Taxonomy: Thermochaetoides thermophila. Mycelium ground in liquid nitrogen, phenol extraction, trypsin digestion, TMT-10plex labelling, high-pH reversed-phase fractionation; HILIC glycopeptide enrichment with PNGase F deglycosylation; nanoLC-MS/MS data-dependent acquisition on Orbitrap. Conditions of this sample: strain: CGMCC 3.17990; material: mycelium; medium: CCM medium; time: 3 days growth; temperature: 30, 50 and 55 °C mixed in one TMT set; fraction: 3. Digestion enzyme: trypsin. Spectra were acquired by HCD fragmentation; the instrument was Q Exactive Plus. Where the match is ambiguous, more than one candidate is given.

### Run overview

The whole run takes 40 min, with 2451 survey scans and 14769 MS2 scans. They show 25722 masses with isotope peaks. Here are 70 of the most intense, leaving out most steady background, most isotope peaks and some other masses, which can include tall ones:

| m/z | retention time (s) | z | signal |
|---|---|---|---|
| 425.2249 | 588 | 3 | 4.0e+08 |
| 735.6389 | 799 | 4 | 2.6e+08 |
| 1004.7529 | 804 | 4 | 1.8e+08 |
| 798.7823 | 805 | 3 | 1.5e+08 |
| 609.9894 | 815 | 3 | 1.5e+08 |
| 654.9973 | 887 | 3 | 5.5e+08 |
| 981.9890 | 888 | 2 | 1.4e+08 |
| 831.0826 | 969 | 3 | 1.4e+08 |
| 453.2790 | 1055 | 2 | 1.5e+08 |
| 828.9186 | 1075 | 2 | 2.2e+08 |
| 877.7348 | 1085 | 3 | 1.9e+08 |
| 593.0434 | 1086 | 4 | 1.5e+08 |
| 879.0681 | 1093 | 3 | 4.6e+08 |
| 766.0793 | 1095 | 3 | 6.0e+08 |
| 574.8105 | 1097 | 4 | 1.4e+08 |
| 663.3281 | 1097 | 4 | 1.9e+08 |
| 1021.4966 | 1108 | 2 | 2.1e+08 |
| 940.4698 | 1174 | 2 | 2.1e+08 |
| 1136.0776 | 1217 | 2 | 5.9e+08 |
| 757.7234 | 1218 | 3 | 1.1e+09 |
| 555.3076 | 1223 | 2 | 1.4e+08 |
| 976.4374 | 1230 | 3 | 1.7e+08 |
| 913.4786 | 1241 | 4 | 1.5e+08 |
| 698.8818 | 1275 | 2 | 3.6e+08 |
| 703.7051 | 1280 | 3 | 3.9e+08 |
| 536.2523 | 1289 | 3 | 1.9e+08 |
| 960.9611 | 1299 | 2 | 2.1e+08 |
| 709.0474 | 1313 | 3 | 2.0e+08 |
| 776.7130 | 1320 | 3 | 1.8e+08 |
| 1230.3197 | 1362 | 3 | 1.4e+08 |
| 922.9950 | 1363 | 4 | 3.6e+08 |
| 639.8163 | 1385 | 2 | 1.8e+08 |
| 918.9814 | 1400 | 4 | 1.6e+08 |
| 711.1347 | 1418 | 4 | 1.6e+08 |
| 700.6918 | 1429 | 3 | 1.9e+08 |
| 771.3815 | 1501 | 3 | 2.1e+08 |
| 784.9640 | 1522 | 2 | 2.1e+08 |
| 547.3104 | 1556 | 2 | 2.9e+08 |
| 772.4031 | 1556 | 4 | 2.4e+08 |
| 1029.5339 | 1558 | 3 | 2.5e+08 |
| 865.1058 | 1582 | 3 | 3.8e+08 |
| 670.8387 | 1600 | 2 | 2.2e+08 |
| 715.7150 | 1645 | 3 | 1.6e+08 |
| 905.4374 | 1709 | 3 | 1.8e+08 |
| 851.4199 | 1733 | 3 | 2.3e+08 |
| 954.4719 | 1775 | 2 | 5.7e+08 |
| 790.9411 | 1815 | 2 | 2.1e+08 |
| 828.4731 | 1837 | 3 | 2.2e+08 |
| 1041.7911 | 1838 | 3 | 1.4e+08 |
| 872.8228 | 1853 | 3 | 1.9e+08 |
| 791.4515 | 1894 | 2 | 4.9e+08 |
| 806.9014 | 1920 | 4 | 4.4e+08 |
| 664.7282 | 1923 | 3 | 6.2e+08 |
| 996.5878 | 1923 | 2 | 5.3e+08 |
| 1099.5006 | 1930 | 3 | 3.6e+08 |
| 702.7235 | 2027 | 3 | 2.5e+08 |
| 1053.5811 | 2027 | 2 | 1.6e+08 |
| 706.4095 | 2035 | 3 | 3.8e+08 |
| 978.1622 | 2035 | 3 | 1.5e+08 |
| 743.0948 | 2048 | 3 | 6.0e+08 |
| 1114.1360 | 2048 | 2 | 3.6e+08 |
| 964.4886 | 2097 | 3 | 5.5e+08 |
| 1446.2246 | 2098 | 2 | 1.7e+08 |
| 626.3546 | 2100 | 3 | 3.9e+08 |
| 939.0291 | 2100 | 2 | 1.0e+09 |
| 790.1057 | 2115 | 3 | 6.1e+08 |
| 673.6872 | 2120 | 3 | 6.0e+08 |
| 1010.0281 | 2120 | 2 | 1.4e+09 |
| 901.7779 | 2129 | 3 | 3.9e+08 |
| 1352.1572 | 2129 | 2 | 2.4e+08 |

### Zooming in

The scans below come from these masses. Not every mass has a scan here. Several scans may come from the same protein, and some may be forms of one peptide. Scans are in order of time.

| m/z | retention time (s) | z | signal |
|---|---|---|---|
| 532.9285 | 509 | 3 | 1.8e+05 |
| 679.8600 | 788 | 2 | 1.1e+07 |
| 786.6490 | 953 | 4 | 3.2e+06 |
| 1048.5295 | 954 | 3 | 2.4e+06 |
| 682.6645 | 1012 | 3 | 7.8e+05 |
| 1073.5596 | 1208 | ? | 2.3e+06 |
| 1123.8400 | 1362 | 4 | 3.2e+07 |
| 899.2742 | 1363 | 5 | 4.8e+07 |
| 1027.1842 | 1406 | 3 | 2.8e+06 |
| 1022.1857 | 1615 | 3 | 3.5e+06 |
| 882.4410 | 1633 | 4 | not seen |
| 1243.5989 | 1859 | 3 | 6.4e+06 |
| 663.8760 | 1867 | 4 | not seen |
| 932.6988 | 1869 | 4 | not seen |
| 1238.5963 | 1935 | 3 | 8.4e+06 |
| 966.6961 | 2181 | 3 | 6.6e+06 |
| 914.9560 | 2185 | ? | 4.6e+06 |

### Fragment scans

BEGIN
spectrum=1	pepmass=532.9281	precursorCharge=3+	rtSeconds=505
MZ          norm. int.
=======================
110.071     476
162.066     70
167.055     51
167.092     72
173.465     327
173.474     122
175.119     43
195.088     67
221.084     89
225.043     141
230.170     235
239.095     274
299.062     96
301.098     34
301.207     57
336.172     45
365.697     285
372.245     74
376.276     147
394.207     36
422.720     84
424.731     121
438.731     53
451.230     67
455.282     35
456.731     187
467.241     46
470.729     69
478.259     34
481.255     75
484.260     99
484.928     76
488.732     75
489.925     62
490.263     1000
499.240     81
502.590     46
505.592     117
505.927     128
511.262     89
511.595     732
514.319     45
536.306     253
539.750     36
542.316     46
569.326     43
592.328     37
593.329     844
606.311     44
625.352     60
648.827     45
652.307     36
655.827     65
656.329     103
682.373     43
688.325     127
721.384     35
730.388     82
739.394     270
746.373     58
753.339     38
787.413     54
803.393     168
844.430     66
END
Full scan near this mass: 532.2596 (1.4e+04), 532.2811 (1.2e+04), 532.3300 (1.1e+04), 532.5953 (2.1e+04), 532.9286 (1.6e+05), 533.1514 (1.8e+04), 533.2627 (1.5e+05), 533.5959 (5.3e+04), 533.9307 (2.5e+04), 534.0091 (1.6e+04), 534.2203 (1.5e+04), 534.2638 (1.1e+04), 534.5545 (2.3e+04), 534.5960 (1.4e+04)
Proposed peptide: [TMT6plex]-AAM[Oxidation]SM[Oxidation]GGHGC[Carbamidomethyl]K[TMT6plex] - 0.99
Explained peaks: y3 at 593.329; p-CH4SO³⁺ at 511.595; Imm-H at 110.071; y4²⁺ at 365.697; y2 at 536.306; intact tag at 230.170; b7-CH4SO at 803.393; y1 at 376.276; y6²⁺ at 422.720; y4 at 730.388; b2 at 372.245; y6 at 844.430; b6-CH4SO at 746.373; b1 at 301.207; y5 at 787.413; b4-CH4SO at 542.316; b4 at 606.311; y5²⁺ at 394.207; y8²⁺ at 539.750; b3-CH4SO at 455.282

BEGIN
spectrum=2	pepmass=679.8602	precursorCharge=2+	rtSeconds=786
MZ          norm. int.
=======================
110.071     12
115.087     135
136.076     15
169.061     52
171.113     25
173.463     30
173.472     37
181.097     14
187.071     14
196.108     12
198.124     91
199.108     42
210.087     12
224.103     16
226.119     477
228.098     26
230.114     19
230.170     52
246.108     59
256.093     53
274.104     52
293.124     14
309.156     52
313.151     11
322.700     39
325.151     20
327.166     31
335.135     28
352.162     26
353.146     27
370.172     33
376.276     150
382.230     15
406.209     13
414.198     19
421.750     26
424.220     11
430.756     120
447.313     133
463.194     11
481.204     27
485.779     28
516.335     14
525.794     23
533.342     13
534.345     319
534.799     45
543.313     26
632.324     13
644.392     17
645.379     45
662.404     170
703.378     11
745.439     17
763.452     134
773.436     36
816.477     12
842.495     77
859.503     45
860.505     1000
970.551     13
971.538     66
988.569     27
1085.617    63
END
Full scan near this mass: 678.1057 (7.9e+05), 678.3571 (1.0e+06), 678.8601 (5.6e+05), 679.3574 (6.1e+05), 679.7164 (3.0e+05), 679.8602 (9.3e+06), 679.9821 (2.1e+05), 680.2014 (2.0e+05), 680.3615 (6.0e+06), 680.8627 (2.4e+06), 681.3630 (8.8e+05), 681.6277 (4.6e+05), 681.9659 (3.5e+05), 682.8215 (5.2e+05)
Proposed peptide: [Acetyl]-SGSPQPTQSAK[TMT6plex] - 0.99
Explained peaks: y6 at 860.505; int. PQ at 226.119; y3 at 534.345; y4 at 662.404; y1 at 376.276; y5 at 763.452; y2 at 447.313; y6²⁺ at 430.756; int. PQ-CO at 198.124; y6-H2O at 842.495; y7-NH3 at 971.538; y8 at 1085.617; a3 at 246.108; b3-H2O at 256.093; b3 at 274.104; intact tag at 230.170; b2-H2O at 169.061; int. QPT-H2O at 309.156; y4-NH3 at 645.379; y8-NH3²⁺ at 534.799; int. PT at 199.108; int. GSPQ at 370.172; int. QPT at 327.166; y7-H2O²⁺ at 485.779; b5-H2O at 481.204; y7 at 988.569; b4-H2O at 353.146; y6-H2O²⁺ at 421.750; y8²⁺ at 543.313; int. PT-CO at 171.113; int. TQ at 230.114; int. PTQS at 414.198; y4-H2O at 644.392; y5-H2O at 745.439; y5²⁺ at 382.230; int. PT-H2O at 181.097; y3-H2O at 516.335; b2 at 187.071; y7-H2O at 970.551; int. PQPT at 424.220; int. SPQ at 313.151

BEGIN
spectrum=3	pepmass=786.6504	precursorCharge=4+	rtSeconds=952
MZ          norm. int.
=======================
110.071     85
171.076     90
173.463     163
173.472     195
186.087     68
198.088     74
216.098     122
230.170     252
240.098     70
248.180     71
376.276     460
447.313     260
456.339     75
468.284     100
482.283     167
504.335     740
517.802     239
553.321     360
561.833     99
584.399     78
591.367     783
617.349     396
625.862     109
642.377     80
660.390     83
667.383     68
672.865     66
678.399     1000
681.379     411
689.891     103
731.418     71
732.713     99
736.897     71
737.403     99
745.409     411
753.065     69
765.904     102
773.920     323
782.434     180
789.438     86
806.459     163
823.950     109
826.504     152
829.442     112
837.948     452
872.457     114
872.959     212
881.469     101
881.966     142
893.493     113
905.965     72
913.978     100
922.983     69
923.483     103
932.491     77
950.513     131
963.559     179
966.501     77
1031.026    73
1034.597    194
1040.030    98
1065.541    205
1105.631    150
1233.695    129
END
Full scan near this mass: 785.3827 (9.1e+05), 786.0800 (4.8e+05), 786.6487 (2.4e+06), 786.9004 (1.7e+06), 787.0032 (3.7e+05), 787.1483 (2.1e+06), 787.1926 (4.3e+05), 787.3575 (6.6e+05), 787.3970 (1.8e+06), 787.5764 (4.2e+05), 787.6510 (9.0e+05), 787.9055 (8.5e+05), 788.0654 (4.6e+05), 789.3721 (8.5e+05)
Proposed peptide: [TMT6plex]-ILQQNHAAQQQGQSTSEN[Deamidated]GSQSSGAK[TMT6plex] - 0.90
Explained peaks: y5 at 678.399; y4 at 591.367; y3 at 504.335; y1 at 376.276; b13²⁺ at 837.948; b11²⁺ at 745.409; b10²⁺ at 681.379; b9²⁺ at 617.349; b8²⁺ at 553.321; b12²⁺ at 773.920; y2 at 447.313; intact tag at 230.170; b7²⁺ at 517.802; b14-NH3²⁺ at 872.959; y9 at 1065.541; b7 at 1034.597; b6 at 963.559; b6²⁺ at 482.283; y6 at 806.459; b5 at 826.504; b8 at 1105.631; b14²⁺ iso1 at 881.966; y8 at 950.513; b9 at 1233.695; int. QS at 216.098; b14-H2O²⁺ at 872.457; y7 at 893.493; b13-NH3²⁺ at 829.442; b15-NH3²⁺ at 923.483; b14²⁺ at 881.469; b11-NH3²⁺ iso1 at 737.403; b17²⁺ at 1040.030; y6-NH3 at 789.438; Imm-H at 110.071; y5-H2O at 660.390; b3 at 584.399; b16-H2O²⁺ at 966.501; b2 at 456.339; int. QS-H2O at 198.088; b17-H2O²⁺ at 1031.026; b11-NH3²⁺ at 736.897; b15-H2O²⁺ at 922.983; int. QG at 186.087; b10-NH3²⁺ at 672.865

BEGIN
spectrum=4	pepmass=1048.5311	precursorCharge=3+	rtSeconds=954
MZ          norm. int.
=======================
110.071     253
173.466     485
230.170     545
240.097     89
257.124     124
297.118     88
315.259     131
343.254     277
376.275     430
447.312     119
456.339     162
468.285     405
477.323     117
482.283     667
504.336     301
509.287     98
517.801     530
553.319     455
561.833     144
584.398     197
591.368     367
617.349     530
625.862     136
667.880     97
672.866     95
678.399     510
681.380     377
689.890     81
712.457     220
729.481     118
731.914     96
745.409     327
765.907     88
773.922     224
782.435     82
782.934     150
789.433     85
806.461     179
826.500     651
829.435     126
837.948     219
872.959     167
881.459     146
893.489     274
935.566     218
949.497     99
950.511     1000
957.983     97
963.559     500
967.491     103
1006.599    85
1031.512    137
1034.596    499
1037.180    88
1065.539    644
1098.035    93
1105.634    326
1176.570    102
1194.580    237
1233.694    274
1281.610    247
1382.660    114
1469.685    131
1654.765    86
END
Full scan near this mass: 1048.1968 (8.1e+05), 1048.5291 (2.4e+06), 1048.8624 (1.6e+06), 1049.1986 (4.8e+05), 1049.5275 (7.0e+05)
The same neutral mass as scan 3, at another charge and at about the same time. Shared peaks include that scan's y2, y3, y4, y5, y6, y7, y8 and y9.
Proposed peptide: [TMT6plex]-ILQQNHAAQQQGQSTSEN[Deamidated]GSQSSGAK[TMT6plex] - 0.99
Explained peaks: y8 at 950.511; b6²⁺ at 482.283; b5 at 826.500; y9 at 1065.539; intact tag at 230.170; b7²⁺ at 517.801; b9²⁺ at 617.349; y5 at 678.399; b6 at 963.559; b7 at 1034.596; b8²⁺ at 553.319; y1 at 376.275; b10²⁺ at 681.380; y4 at 591.368; b11²⁺ at 745.409; b8 at 1105.634; y3 at 504.336; b1 at 343.254; y7 at 893.489; b9 at 1233.694; Imm-H at 110.071; y11 at 1281.610; y10 at 1194.580; b12²⁺ at 773.922; b4 at 712.457; b13²⁺ at 837.948; a6 at 935.566; b3 at 584.398; y6 at 806.461; b14-NH3²⁺ at 872.959; b2 at 456.339; b14²⁺ at 881.459; b17-NH3²⁺ at 1031.512; y13 at 1469.685; a1 at 315.259; b13-NH3²⁺ at 829.435; int. QQ at 257.124; y2 at 447.312; y12 at 1382.660; y10-H2O at 1176.570; b7-NH3²⁺ at 509.287; b10-NH3²⁺ at 672.866; y15 at 1654.765; y6-NH3 at 789.433; a7 at 1006.599

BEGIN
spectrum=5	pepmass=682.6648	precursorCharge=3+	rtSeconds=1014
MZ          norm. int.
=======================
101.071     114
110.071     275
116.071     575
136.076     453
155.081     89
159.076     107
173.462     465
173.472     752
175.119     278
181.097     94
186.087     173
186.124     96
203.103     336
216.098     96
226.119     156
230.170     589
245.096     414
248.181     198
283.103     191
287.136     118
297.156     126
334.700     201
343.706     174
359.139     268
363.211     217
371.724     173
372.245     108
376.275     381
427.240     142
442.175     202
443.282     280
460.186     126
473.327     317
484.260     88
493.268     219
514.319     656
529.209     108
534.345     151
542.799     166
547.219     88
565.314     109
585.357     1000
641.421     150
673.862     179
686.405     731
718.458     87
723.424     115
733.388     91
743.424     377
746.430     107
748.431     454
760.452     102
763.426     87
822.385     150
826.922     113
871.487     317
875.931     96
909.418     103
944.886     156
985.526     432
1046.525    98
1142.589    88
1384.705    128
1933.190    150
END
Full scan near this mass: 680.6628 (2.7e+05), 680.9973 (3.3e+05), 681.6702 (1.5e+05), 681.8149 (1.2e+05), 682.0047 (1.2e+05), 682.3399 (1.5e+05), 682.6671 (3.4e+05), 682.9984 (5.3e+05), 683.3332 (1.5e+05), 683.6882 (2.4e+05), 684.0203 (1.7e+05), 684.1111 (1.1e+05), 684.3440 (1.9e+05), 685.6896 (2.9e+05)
Proposed peptide: [TMT6plex]-AAAAATGQNVGGGEPM[Oxidation]NTSP - 0.99
Explained peaks: b5 at 585.357; b6 at 686.405; b4 at 514.319; intact tag at 230.170; y1 at 116.071; b9 at 985.526; b7 at 743.424; y2 at 203.103; b8 at 871.487; b3 at 443.282; int. PM[Oxidation]N at 359.139; b14 at 1384.705; int. PM[Oxidation]NT at 460.186; int. TGQ at 287.136; Imm-Q at 101.071; b2 at 372.245; y5-H2O at 547.219

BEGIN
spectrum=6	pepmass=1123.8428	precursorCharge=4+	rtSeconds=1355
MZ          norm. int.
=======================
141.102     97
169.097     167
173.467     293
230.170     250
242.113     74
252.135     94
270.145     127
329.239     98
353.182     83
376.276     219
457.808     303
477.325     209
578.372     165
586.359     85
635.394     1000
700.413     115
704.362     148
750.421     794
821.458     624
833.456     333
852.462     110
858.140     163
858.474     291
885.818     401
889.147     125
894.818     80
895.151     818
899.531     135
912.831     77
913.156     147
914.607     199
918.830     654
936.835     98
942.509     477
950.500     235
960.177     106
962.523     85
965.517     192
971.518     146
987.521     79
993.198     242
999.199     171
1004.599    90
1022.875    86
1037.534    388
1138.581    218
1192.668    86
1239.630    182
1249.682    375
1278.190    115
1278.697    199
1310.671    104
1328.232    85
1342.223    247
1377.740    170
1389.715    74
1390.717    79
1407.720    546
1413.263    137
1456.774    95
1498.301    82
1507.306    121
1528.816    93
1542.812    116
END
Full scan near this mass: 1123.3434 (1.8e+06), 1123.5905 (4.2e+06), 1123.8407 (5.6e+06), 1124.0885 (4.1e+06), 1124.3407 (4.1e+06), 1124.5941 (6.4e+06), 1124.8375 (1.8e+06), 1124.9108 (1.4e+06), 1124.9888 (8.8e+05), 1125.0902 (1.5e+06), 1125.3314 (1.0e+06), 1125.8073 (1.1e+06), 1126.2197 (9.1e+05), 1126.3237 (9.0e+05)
Proposed peptide: [TMT6plex]-VIK[TMT6plex]DQEVEIREPINSSSNGQAASTAPATTSEAN[Deamidated]GTTK[TMT6plex] with an M+2 precursor - 0.90
Explained peaks: y4 at 635.394; b20³⁺ iso1 at 895.151; y5 at 750.421; y6 at 821.458; y12 at 1407.720; y8 at 1037.534; b4²⁺ at 457.808; intact tag at 230.170; y7 at 950.500; y1 at 376.276; y9 at 1138.581; y2 at 477.325; b4 at 914.607; y10 at 1239.630; int. AP at 169.097; y3 at 578.372; y12²⁺ at 704.362; b11²⁺ at 899.531; int. TAP at 270.145; b8²⁺ at 700.413; y11 at 1310.671; b1 at 329.239; int. AP-CO at 141.102; int. TAP-H2O at 252.135; b13²⁺ at 1004.599; b6²⁺ at 586.359; b24-NH3²⁺ at 1498.301; b20³⁺ at 894.818; y12-H2O iso1 at 1390.717; y12-H2O at 1389.715

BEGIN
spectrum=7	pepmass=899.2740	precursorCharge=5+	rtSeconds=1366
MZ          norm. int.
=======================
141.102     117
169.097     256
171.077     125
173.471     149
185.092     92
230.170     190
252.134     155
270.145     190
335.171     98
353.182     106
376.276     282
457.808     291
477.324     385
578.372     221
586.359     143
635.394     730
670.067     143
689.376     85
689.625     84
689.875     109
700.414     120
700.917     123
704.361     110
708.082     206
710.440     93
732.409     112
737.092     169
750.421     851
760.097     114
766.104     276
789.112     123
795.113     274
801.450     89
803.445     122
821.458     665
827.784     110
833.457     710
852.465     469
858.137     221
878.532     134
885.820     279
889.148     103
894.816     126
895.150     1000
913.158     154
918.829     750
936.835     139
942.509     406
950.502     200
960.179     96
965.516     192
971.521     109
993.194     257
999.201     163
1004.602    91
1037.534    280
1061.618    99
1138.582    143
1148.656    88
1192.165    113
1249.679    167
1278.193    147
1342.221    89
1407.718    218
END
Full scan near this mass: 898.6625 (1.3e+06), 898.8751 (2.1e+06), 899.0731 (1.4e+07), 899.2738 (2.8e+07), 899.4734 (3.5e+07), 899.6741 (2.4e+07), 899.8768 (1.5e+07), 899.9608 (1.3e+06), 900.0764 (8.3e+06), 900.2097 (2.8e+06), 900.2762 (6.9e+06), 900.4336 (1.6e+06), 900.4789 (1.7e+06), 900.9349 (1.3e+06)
Proposed peptide: [TMT6plex]-VIK[TMT6plex]DQEVEIREPINSSSNGQAASTAPATTSEAN[Deamidated]GTTK[TMT6plex] with an M+2 precursor - 0.90
Explained peaks: b20³⁺ iso1 at 895.150; y5 at 750.421; y4 at 635.394; y6 at 821.458; y2 at 477.324; b4²⁺ at 457.808; y1 at 376.276; y8 at 1037.534; b16³⁺ at 766.104; b17³⁺ at 795.113; int. AP at 169.097; y3 at 578.372; y12 at 1407.718; b14³⁺ at 708.082; y7 at 950.502; intact tag at 230.170; int. TAP at 270.145; b15³⁺ at 737.092; int. TAP-H2O at 252.134; b6²⁺ at 586.359; b13³⁺ at 670.067; y9 at 1138.582; b20³⁺ at 894.816; b8²⁺ iso1 at 700.917; y6-H2O at 803.445; b8²⁺ at 700.414; int. AP-CO at 141.102; b17²⁺ at 1192.165; y5-H2O at 732.409; y12²⁺ at 704.361; b14²⁺ at 1061.618; b13²⁺ at 1004.602; b16²⁺ at 1148.656

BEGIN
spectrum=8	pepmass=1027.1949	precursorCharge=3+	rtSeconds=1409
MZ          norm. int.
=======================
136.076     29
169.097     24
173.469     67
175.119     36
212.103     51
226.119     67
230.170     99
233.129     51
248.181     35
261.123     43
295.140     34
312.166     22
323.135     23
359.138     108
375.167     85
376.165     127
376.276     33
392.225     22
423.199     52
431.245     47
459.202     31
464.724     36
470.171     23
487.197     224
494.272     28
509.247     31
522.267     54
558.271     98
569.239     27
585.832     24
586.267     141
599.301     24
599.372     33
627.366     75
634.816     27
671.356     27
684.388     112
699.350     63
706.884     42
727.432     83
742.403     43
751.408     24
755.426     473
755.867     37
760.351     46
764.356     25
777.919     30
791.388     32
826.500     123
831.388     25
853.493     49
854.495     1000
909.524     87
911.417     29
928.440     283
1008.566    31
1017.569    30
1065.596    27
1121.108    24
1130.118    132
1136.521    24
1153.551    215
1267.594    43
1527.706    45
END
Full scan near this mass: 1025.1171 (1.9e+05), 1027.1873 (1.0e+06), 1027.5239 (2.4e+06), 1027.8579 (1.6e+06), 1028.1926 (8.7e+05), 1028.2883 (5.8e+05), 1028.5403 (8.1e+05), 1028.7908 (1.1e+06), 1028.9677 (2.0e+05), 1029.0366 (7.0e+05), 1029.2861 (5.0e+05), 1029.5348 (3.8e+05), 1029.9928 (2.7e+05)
Proposed peptide: [TMT6plex]-SGGPVGAVPGGM[Oxidation]QVIPYNPQPAGGHYGNR - 0.90
Explained peaks: b8 at 854.495; b7 at 755.426; y9 at 928.440; int. PGGM[Oxidation]Q at 487.197; y11 at 1153.551; int. PGGM[Oxidation]QV at 586.267; a8 at 826.500; b6 at 684.388; int. PGGM[Oxidation] at 359.138; intact tag at 230.170; int. PYN at 375.167; a7 at 727.432; b5 at 627.366; int. PQ at 226.119; int. PY-CO at 233.129; int. NP at 212.103; b3 at 431.245; y7 at 760.351; y14 at 1527.706; int. PY at 261.123; y12 at 1267.594; y9²⁺ at 464.724; y1 at 175.119; a5 at 599.372; y4 at 509.247; b10 at 1008.566; y9-NH3 at 911.417; Imm-Y at 136.076; b11 at 1065.596; y8 at 831.388; y14²⁺ at 764.356; int. PA at 169.097; y11-NH3 at 1136.521

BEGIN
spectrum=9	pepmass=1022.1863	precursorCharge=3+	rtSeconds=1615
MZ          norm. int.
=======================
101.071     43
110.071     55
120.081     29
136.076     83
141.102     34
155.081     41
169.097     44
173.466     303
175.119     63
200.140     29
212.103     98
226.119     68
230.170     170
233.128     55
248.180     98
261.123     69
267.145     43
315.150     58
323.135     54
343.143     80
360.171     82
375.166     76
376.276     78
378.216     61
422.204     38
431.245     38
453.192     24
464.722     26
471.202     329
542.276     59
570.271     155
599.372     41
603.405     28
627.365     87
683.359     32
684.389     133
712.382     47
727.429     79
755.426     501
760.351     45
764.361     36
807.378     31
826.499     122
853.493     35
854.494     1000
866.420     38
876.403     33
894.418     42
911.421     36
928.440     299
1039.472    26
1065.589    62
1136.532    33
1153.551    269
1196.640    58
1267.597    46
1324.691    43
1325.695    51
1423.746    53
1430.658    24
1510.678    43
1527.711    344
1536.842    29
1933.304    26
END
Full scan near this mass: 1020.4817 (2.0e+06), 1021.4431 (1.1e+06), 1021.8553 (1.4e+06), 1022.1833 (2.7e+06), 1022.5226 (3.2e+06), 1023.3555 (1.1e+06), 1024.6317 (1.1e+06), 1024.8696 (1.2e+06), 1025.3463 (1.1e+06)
Proposed peptide: [TMT6plex]-SGGPVGAVPGGMQVIPYNPQPAGGHYGNR with an M+1 precursor - 0.99
Explained peaks: b8 at 854.494; b7 at 755.426; y14 at 1527.711; int. PGGMQ at 471.202; y9 at 928.440; y11 at 1153.551; intact tag at 230.170; int. PGGMQV at 570.271; b6 at 684.389; a8 at 826.499; int. NP at 212.103; b5 at 627.365; Imm-Y at 136.076; int. PGGM at 343.143; a7 at 727.429; int. PYN at 375.166; int. PY at 261.123; int. PQ at 226.119; y1 at 175.119; b11 at 1065.589; b12 at 1196.640; Imm-H at 110.071; int. PY-CO at 233.128; b14 at 1423.746; b13 iso1 at 1325.695; y12 at 1267.597; y7 at 760.351; int. PA at 169.097; Imm-Q at 101.071; b13 at 1324.691; y14-NH3 at 1510.678; int. GP at 155.081; a5 at 599.372; b3 at 431.245; y9-NH3 at 911.421; y14²⁺ at 764.361; int. PA-CO at 141.102; y11-NH3 at 1136.532; b15 at 1536.842; y9²⁺ at 464.722; y10-NH3 at 1039.472; y13 at 1430.658

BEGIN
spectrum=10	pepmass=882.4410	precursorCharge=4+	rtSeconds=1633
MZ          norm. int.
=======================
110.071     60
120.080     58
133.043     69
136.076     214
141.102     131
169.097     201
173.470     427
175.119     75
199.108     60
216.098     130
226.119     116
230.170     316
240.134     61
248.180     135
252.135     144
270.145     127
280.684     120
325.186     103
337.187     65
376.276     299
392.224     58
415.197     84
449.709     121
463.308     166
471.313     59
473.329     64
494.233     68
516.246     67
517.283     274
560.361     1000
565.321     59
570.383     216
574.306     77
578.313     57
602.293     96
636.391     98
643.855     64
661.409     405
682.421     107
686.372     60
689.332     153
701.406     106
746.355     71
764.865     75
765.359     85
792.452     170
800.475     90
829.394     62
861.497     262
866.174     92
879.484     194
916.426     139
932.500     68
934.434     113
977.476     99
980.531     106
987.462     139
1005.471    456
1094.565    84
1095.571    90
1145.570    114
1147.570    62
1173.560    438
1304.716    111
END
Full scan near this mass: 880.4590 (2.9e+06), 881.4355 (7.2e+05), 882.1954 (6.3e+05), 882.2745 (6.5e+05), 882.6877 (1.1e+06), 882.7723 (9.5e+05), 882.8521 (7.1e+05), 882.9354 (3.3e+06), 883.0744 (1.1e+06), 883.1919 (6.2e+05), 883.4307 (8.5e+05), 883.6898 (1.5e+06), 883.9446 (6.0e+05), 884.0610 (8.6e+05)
Proposed peptide: [TMT6plex]-TAN[Deamidated]GN[Deamidated]GTSAPAPATYTVDSNTPLNTSMTPSK[TMT6plex] - 0.95
Explained peaks: y3 at 560.361; b9 at 1005.471; b11 at 1173.560; y4 at 661.409; intact tag at 230.170; y1 at 376.276; b3 at 517.283; Imm-Y at 136.076; int. AP at 169.097; y6 at 879.484; y5 at 792.452; y2 at 463.308; b5 at 689.332; int. PAT-H2O at 252.135; b8-H2O at 916.426; b9-H2O at 987.462; int. AP-CO at 141.102; int. NT at 216.098; int. PAT at 270.145; y3²⁺ at 280.684; a11 at 1145.570; b8 at 934.434; y10 at 1304.716; y7 at 980.531; int. PLN at 325.186; a9 at 977.476; y8 iso1 at 1095.571; y8 at 1094.565; b4 at 574.306; b6 at 746.355; int. APAP at 337.187; y10-H2O²⁺ at 643.855; b7-H2O at 829.394; int. APA at 240.134; int. TP at 199.108

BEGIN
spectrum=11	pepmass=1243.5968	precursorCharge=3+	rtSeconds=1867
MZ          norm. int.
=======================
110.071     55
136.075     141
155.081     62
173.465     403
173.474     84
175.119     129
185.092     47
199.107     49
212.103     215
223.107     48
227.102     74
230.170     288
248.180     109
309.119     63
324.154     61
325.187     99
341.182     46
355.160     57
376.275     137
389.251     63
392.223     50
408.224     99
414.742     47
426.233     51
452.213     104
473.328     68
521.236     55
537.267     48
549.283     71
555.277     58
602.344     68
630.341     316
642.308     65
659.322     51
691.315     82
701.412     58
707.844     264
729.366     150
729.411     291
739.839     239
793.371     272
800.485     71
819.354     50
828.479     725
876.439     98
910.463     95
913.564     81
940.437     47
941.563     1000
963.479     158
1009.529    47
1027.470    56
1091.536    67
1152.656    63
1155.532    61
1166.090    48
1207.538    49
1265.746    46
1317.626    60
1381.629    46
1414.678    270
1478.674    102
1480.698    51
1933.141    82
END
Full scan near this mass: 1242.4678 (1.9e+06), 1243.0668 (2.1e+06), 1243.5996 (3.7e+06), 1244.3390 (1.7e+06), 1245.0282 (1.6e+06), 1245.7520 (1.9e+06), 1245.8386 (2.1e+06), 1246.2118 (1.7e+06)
Proposed peptide: [TMT6plex]-GNTQVVLPNLTESYSSSQDPPEQSFPM[Oxidation]C[Carbamidomethyl]TIR with an M+1 precursor - 0.90; or [TMT6plex]-GNTQVVLPNLTESYSSSQ[Deamidated]DPPEQSFPM[Oxidation]C[Carbamidomethyl]TIR - 0.05
Explained peaks (best match): b7 at 941.563; b6 at 828.479; b4 at 630.341; b5 at 729.411; intact tag at 230.170; y6 at 793.371; y12-CH4SO at 1414.678; y12-CH4SO²⁺ at 707.844; y12²⁺ at 739.839; int. PN at 212.103; y8-CH4SO at 963.479; Imm-Y at 136.075; y1 at 175.119; int. PPEQ at 452.213; y12 at 1478.674; int. LPN at 325.187; y7-CH4SO at 876.439; y11²⁺ at 691.315; a7 at 913.564; int. PE at 227.102; a6 at 800.485; y4 at 549.283; a4 at 602.344; y9-CH4SO at 1091.536; int. PNLTES at 642.308; y3 at 389.251; b9 at 1152.656; int. PPE at 324.154; y9 at 1155.532; y11-CH4SO at 1317.626; int. PNLTE at 555.277; a5 at 701.412; int. PEQ at 355.160; y8 at 1027.470; int. PNLT at 426.233; y11-CH4SO²⁺ at 659.322; int. PE-CO at 199.107; y7 at 940.437; b10 at 1265.746; y11 at 1381.629

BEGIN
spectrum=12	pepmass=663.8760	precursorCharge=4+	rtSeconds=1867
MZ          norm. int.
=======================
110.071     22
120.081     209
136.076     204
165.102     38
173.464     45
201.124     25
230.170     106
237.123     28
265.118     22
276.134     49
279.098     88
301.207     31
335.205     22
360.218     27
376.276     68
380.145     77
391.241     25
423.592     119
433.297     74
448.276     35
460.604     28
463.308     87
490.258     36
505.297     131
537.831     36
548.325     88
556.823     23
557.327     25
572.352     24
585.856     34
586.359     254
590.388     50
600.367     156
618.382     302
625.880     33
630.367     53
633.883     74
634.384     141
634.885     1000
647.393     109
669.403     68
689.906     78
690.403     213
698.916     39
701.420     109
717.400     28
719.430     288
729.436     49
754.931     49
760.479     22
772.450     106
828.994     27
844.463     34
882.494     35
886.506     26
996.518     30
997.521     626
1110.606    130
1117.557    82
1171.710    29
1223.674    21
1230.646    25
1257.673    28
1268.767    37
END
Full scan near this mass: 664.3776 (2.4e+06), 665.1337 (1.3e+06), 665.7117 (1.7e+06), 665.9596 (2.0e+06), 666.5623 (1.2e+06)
Proposed peptide: [TMT6plex]-AFGLTYDIFQPPK[TMT6plex]N[Deamidated]HSK[TMT6plex] with an M+1 precursor - 0.90
Explained peaks: b7 at 997.521; b4 at 618.382; b5 at 719.430; Imm-F at 120.081; Imm-Y at 136.076; y3 at 600.367; y7²⁺ iso1 at 634.384; b3 at 505.297; b8 at 1110.606; b5-H2O at 701.420; intact tag at 230.170; int. YD at 279.098; y2 at 463.308; int. TYD at 380.145; y7²⁺ at 633.883; y1 at 376.276; a4 at 590.388; int. FQ at 276.134; b2 at 448.276; b6 at 882.494; b1 at 301.207; int. TY-CO at 237.123; b9 at 1257.673; Imm-H at 110.071; int. TY at 265.118

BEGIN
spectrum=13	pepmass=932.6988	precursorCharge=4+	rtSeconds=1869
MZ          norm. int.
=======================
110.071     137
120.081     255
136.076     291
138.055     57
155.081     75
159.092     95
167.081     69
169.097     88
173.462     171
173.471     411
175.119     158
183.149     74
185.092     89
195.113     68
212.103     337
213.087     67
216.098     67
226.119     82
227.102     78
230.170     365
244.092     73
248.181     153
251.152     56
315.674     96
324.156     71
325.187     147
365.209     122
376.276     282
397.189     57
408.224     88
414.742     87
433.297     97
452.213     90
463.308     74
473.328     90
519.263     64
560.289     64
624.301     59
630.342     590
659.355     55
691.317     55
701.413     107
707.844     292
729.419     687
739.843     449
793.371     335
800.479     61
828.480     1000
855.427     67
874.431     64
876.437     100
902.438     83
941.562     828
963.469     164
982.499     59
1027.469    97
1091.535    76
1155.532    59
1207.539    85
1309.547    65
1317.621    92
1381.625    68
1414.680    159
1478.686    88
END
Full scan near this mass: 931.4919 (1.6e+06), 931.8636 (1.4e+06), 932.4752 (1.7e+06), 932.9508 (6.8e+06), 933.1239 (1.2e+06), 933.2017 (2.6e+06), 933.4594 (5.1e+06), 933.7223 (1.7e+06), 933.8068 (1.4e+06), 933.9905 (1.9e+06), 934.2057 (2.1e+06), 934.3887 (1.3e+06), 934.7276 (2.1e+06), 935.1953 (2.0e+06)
Proposed peptide: [TMT6plex]-GNTQVVLPNLTESYSSSQDPPEQSFPM[Oxidation]C[Carbamidomethyl]TIR - 0.90
Explained peaks: b6 at 828.480; b7 at 941.562; b4 at 630.342; y12²⁺ at 739.843; intact tag at 230.170; int. PN at 212.103; y6 at 793.371; y12-CH4SO²⁺ at 707.844; Imm-Y at 136.076; Imm-F at 120.081; y8-CH4SO at 963.469; y12-CH4SO at 1414.680; y1 at 175.119; int. LPN at 325.187; y7-CH4SO at 876.437; y8 at 1027.469; y11-CH4SO at 1317.621; int. PPEQ at 452.213; int. DP-CO at 185.092; y12 at 1478.686; int. PE at 227.102; y9-CH4SO at 1091.535; int. QD at 244.092; int. PPE at 324.156; y11 at 1381.625; int. PP at 195.113; int. NT at 216.098; int. DP at 213.087; a6 at 800.479; y9 at 1155.532; y6²⁺ at 397.189; y11²⁺ at 691.317

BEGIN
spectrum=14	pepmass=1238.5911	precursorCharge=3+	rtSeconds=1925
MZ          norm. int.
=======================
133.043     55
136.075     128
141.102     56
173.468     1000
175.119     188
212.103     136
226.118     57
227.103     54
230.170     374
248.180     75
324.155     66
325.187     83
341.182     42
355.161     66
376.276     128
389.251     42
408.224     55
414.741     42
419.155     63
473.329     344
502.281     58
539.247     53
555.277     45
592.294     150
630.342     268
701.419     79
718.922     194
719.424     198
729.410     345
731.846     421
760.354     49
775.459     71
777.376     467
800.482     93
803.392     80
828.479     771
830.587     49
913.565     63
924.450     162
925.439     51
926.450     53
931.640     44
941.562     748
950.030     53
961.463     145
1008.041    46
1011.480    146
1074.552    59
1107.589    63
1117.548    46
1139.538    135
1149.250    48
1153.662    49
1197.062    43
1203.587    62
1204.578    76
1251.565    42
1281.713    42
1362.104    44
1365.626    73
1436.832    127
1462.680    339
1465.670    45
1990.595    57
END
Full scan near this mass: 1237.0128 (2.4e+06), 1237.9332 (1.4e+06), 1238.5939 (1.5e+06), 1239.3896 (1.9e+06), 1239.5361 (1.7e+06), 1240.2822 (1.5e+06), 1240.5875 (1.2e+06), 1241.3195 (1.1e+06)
Proposed peptide: [TMT6plex]-GNTQVVLPN[Deamidated]LTESYSSSQDPPEQSFPMC[Carbamidomethyl]TIR with an M+1 precursor - 0.70; or [TMT6plex]-GNTQVVLPN[Deamidated]LTESYSSSQ[Deamidated]DPPEQSFPMC[Carbamidomethyl]TIR - 0.15
Explained peaks (best match): b6 at 828.479; b7 at 941.562; y6 at 777.376; y12²⁺ at 731.846; intact tag at 230.170; b5 at 729.410; y12 at 1462.680; b4 at 630.342; y1 at 175.119; y7 at 924.450; y8 at 1011.480; y9 at 1139.538; Imm-Y at 136.075; a6 at 800.482; a5 at 701.419; y11 at 1365.626; int. PPE at 324.155; int. PEQ at 355.161; a7 at 913.565; b3 at 502.281; Imm-C(cam) at 133.043; int. PE at 227.103; int. PPEQS at 539.247; y6-NH3 at 760.354; y3 at 389.251

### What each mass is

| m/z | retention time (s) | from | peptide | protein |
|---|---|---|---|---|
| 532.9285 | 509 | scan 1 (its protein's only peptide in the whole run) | [TMT6plex]-AAM[Oxidation]SM[Oxidation]GGHGC[Carbamidomethyl]K[TMT6plex] | Copper transport protein (G0SFS9) (rests on one peptide) |
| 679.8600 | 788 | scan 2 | [Acetyl]-SGSPQPTQSAK[TMT6plex] | Putative pab1-binding protein (G0SF74) |
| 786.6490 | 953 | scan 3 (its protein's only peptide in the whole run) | [TMT6plex]-ILQQNHAAQQQGQSTSEN[Deamidated]GSQSSGAK[TMT6plex] | Uncharacterized protein (G0SDE4) (rests on one peptide) |
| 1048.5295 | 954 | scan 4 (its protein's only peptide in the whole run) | [TMT6plex]-ILQQNHAAQQQGQSTSEN[Deamidated]GSQSSGAK[TMT6plex] | Uncharacterized protein (G0SDE4) (rests on one peptide) |
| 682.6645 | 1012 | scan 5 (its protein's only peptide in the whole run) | [TMT6plex]-AAAAATGQNVGGGEPM[Oxidation]NTSP | Phosphatase PP2A regulatory subunit A/Splicing factor 3B subunit 1-like HEAT repeat domain-containing protein (G0S6I9) (rests on one peptide) |
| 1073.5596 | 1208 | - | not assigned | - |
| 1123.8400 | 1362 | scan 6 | [TMT6plex]-VIK[TMT6plex]DQEVEIREPINSSSNGQAASTAPATTSEAN[Deamidated]GTTK[TMT6plex] with an M+2 precursor | Putative pab1-binding protein (G0SF74) |
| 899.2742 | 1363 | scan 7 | [TMT6plex]-VIK[TMT6plex]DQEVEIREPINSSSNGQAASTAPATTSEAN[Deamidated]GTTK[TMT6plex] with an M+2 precursor | Putative pab1-binding protein (G0SF74) |
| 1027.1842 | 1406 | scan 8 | [TMT6plex]-SGGPVGAVPGGM[Oxidation]QVIPYNPQPAGGHYGNR | Putative pab1-binding protein (G0SF74) |
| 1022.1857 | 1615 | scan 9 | [TMT6plex]-SGGPVGAVPGGMQVIPYNPQPAGGHYGNR with an M+1 precursor | Putative pab1-binding protein (G0SF74) |
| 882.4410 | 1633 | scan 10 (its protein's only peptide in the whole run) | [TMT6plex]-TAN[Deamidated]GN[Deamidated]GTSAPAPATYTVDSNTPLNTSMTPSK[TMT6plex] | Arginase (G0SB67) (rests on one peptide) |
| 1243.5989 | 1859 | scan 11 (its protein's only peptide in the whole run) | [TMT6plex]-GNTQVVLPNLTESYSSSQDPPEQSFPM[Oxidation]C[Carbamidomethyl]TIR with an M+1 precursor | peptidylprolyl isomerase (G0S447) (rests on one peptide) |
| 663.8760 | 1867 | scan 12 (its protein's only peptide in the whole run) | [TMT6plex]-AFGLTYDIFQPPK[TMT6plex]N[Deamidated]HSK[TMT6plex] with an M+1 precursor | Uncharacterized protein (G0S879) (rests on one peptide) |
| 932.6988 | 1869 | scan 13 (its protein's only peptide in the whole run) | [TMT6plex]-GNTQVVLPNLTESYSSSQDPPEQSFPM[Oxidation]C[Carbamidomethyl]TIR | peptidylprolyl isomerase (G0S447) (rests on one peptide) |
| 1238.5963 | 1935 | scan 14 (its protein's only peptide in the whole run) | [TMT6plex]-GNTQVVLPN[Deamidated]LTESYSSSQDPPEQSFPMC[Carbamidomethyl]TIR with an M+1 precursor (uncertain) | peptidylprolyl isomerase (G0S447) (rests on one peptide) |
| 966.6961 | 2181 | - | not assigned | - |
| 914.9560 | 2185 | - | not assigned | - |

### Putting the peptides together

- Scans 2, 6, 7, 8 and 9: 3 peptides of Putative pab1-binding protein (CTHT_0061050, G0SF74, Chaetomium thermophilum). These scans cover residues 2-12, 37-73 and 296-324 of its 484 residues.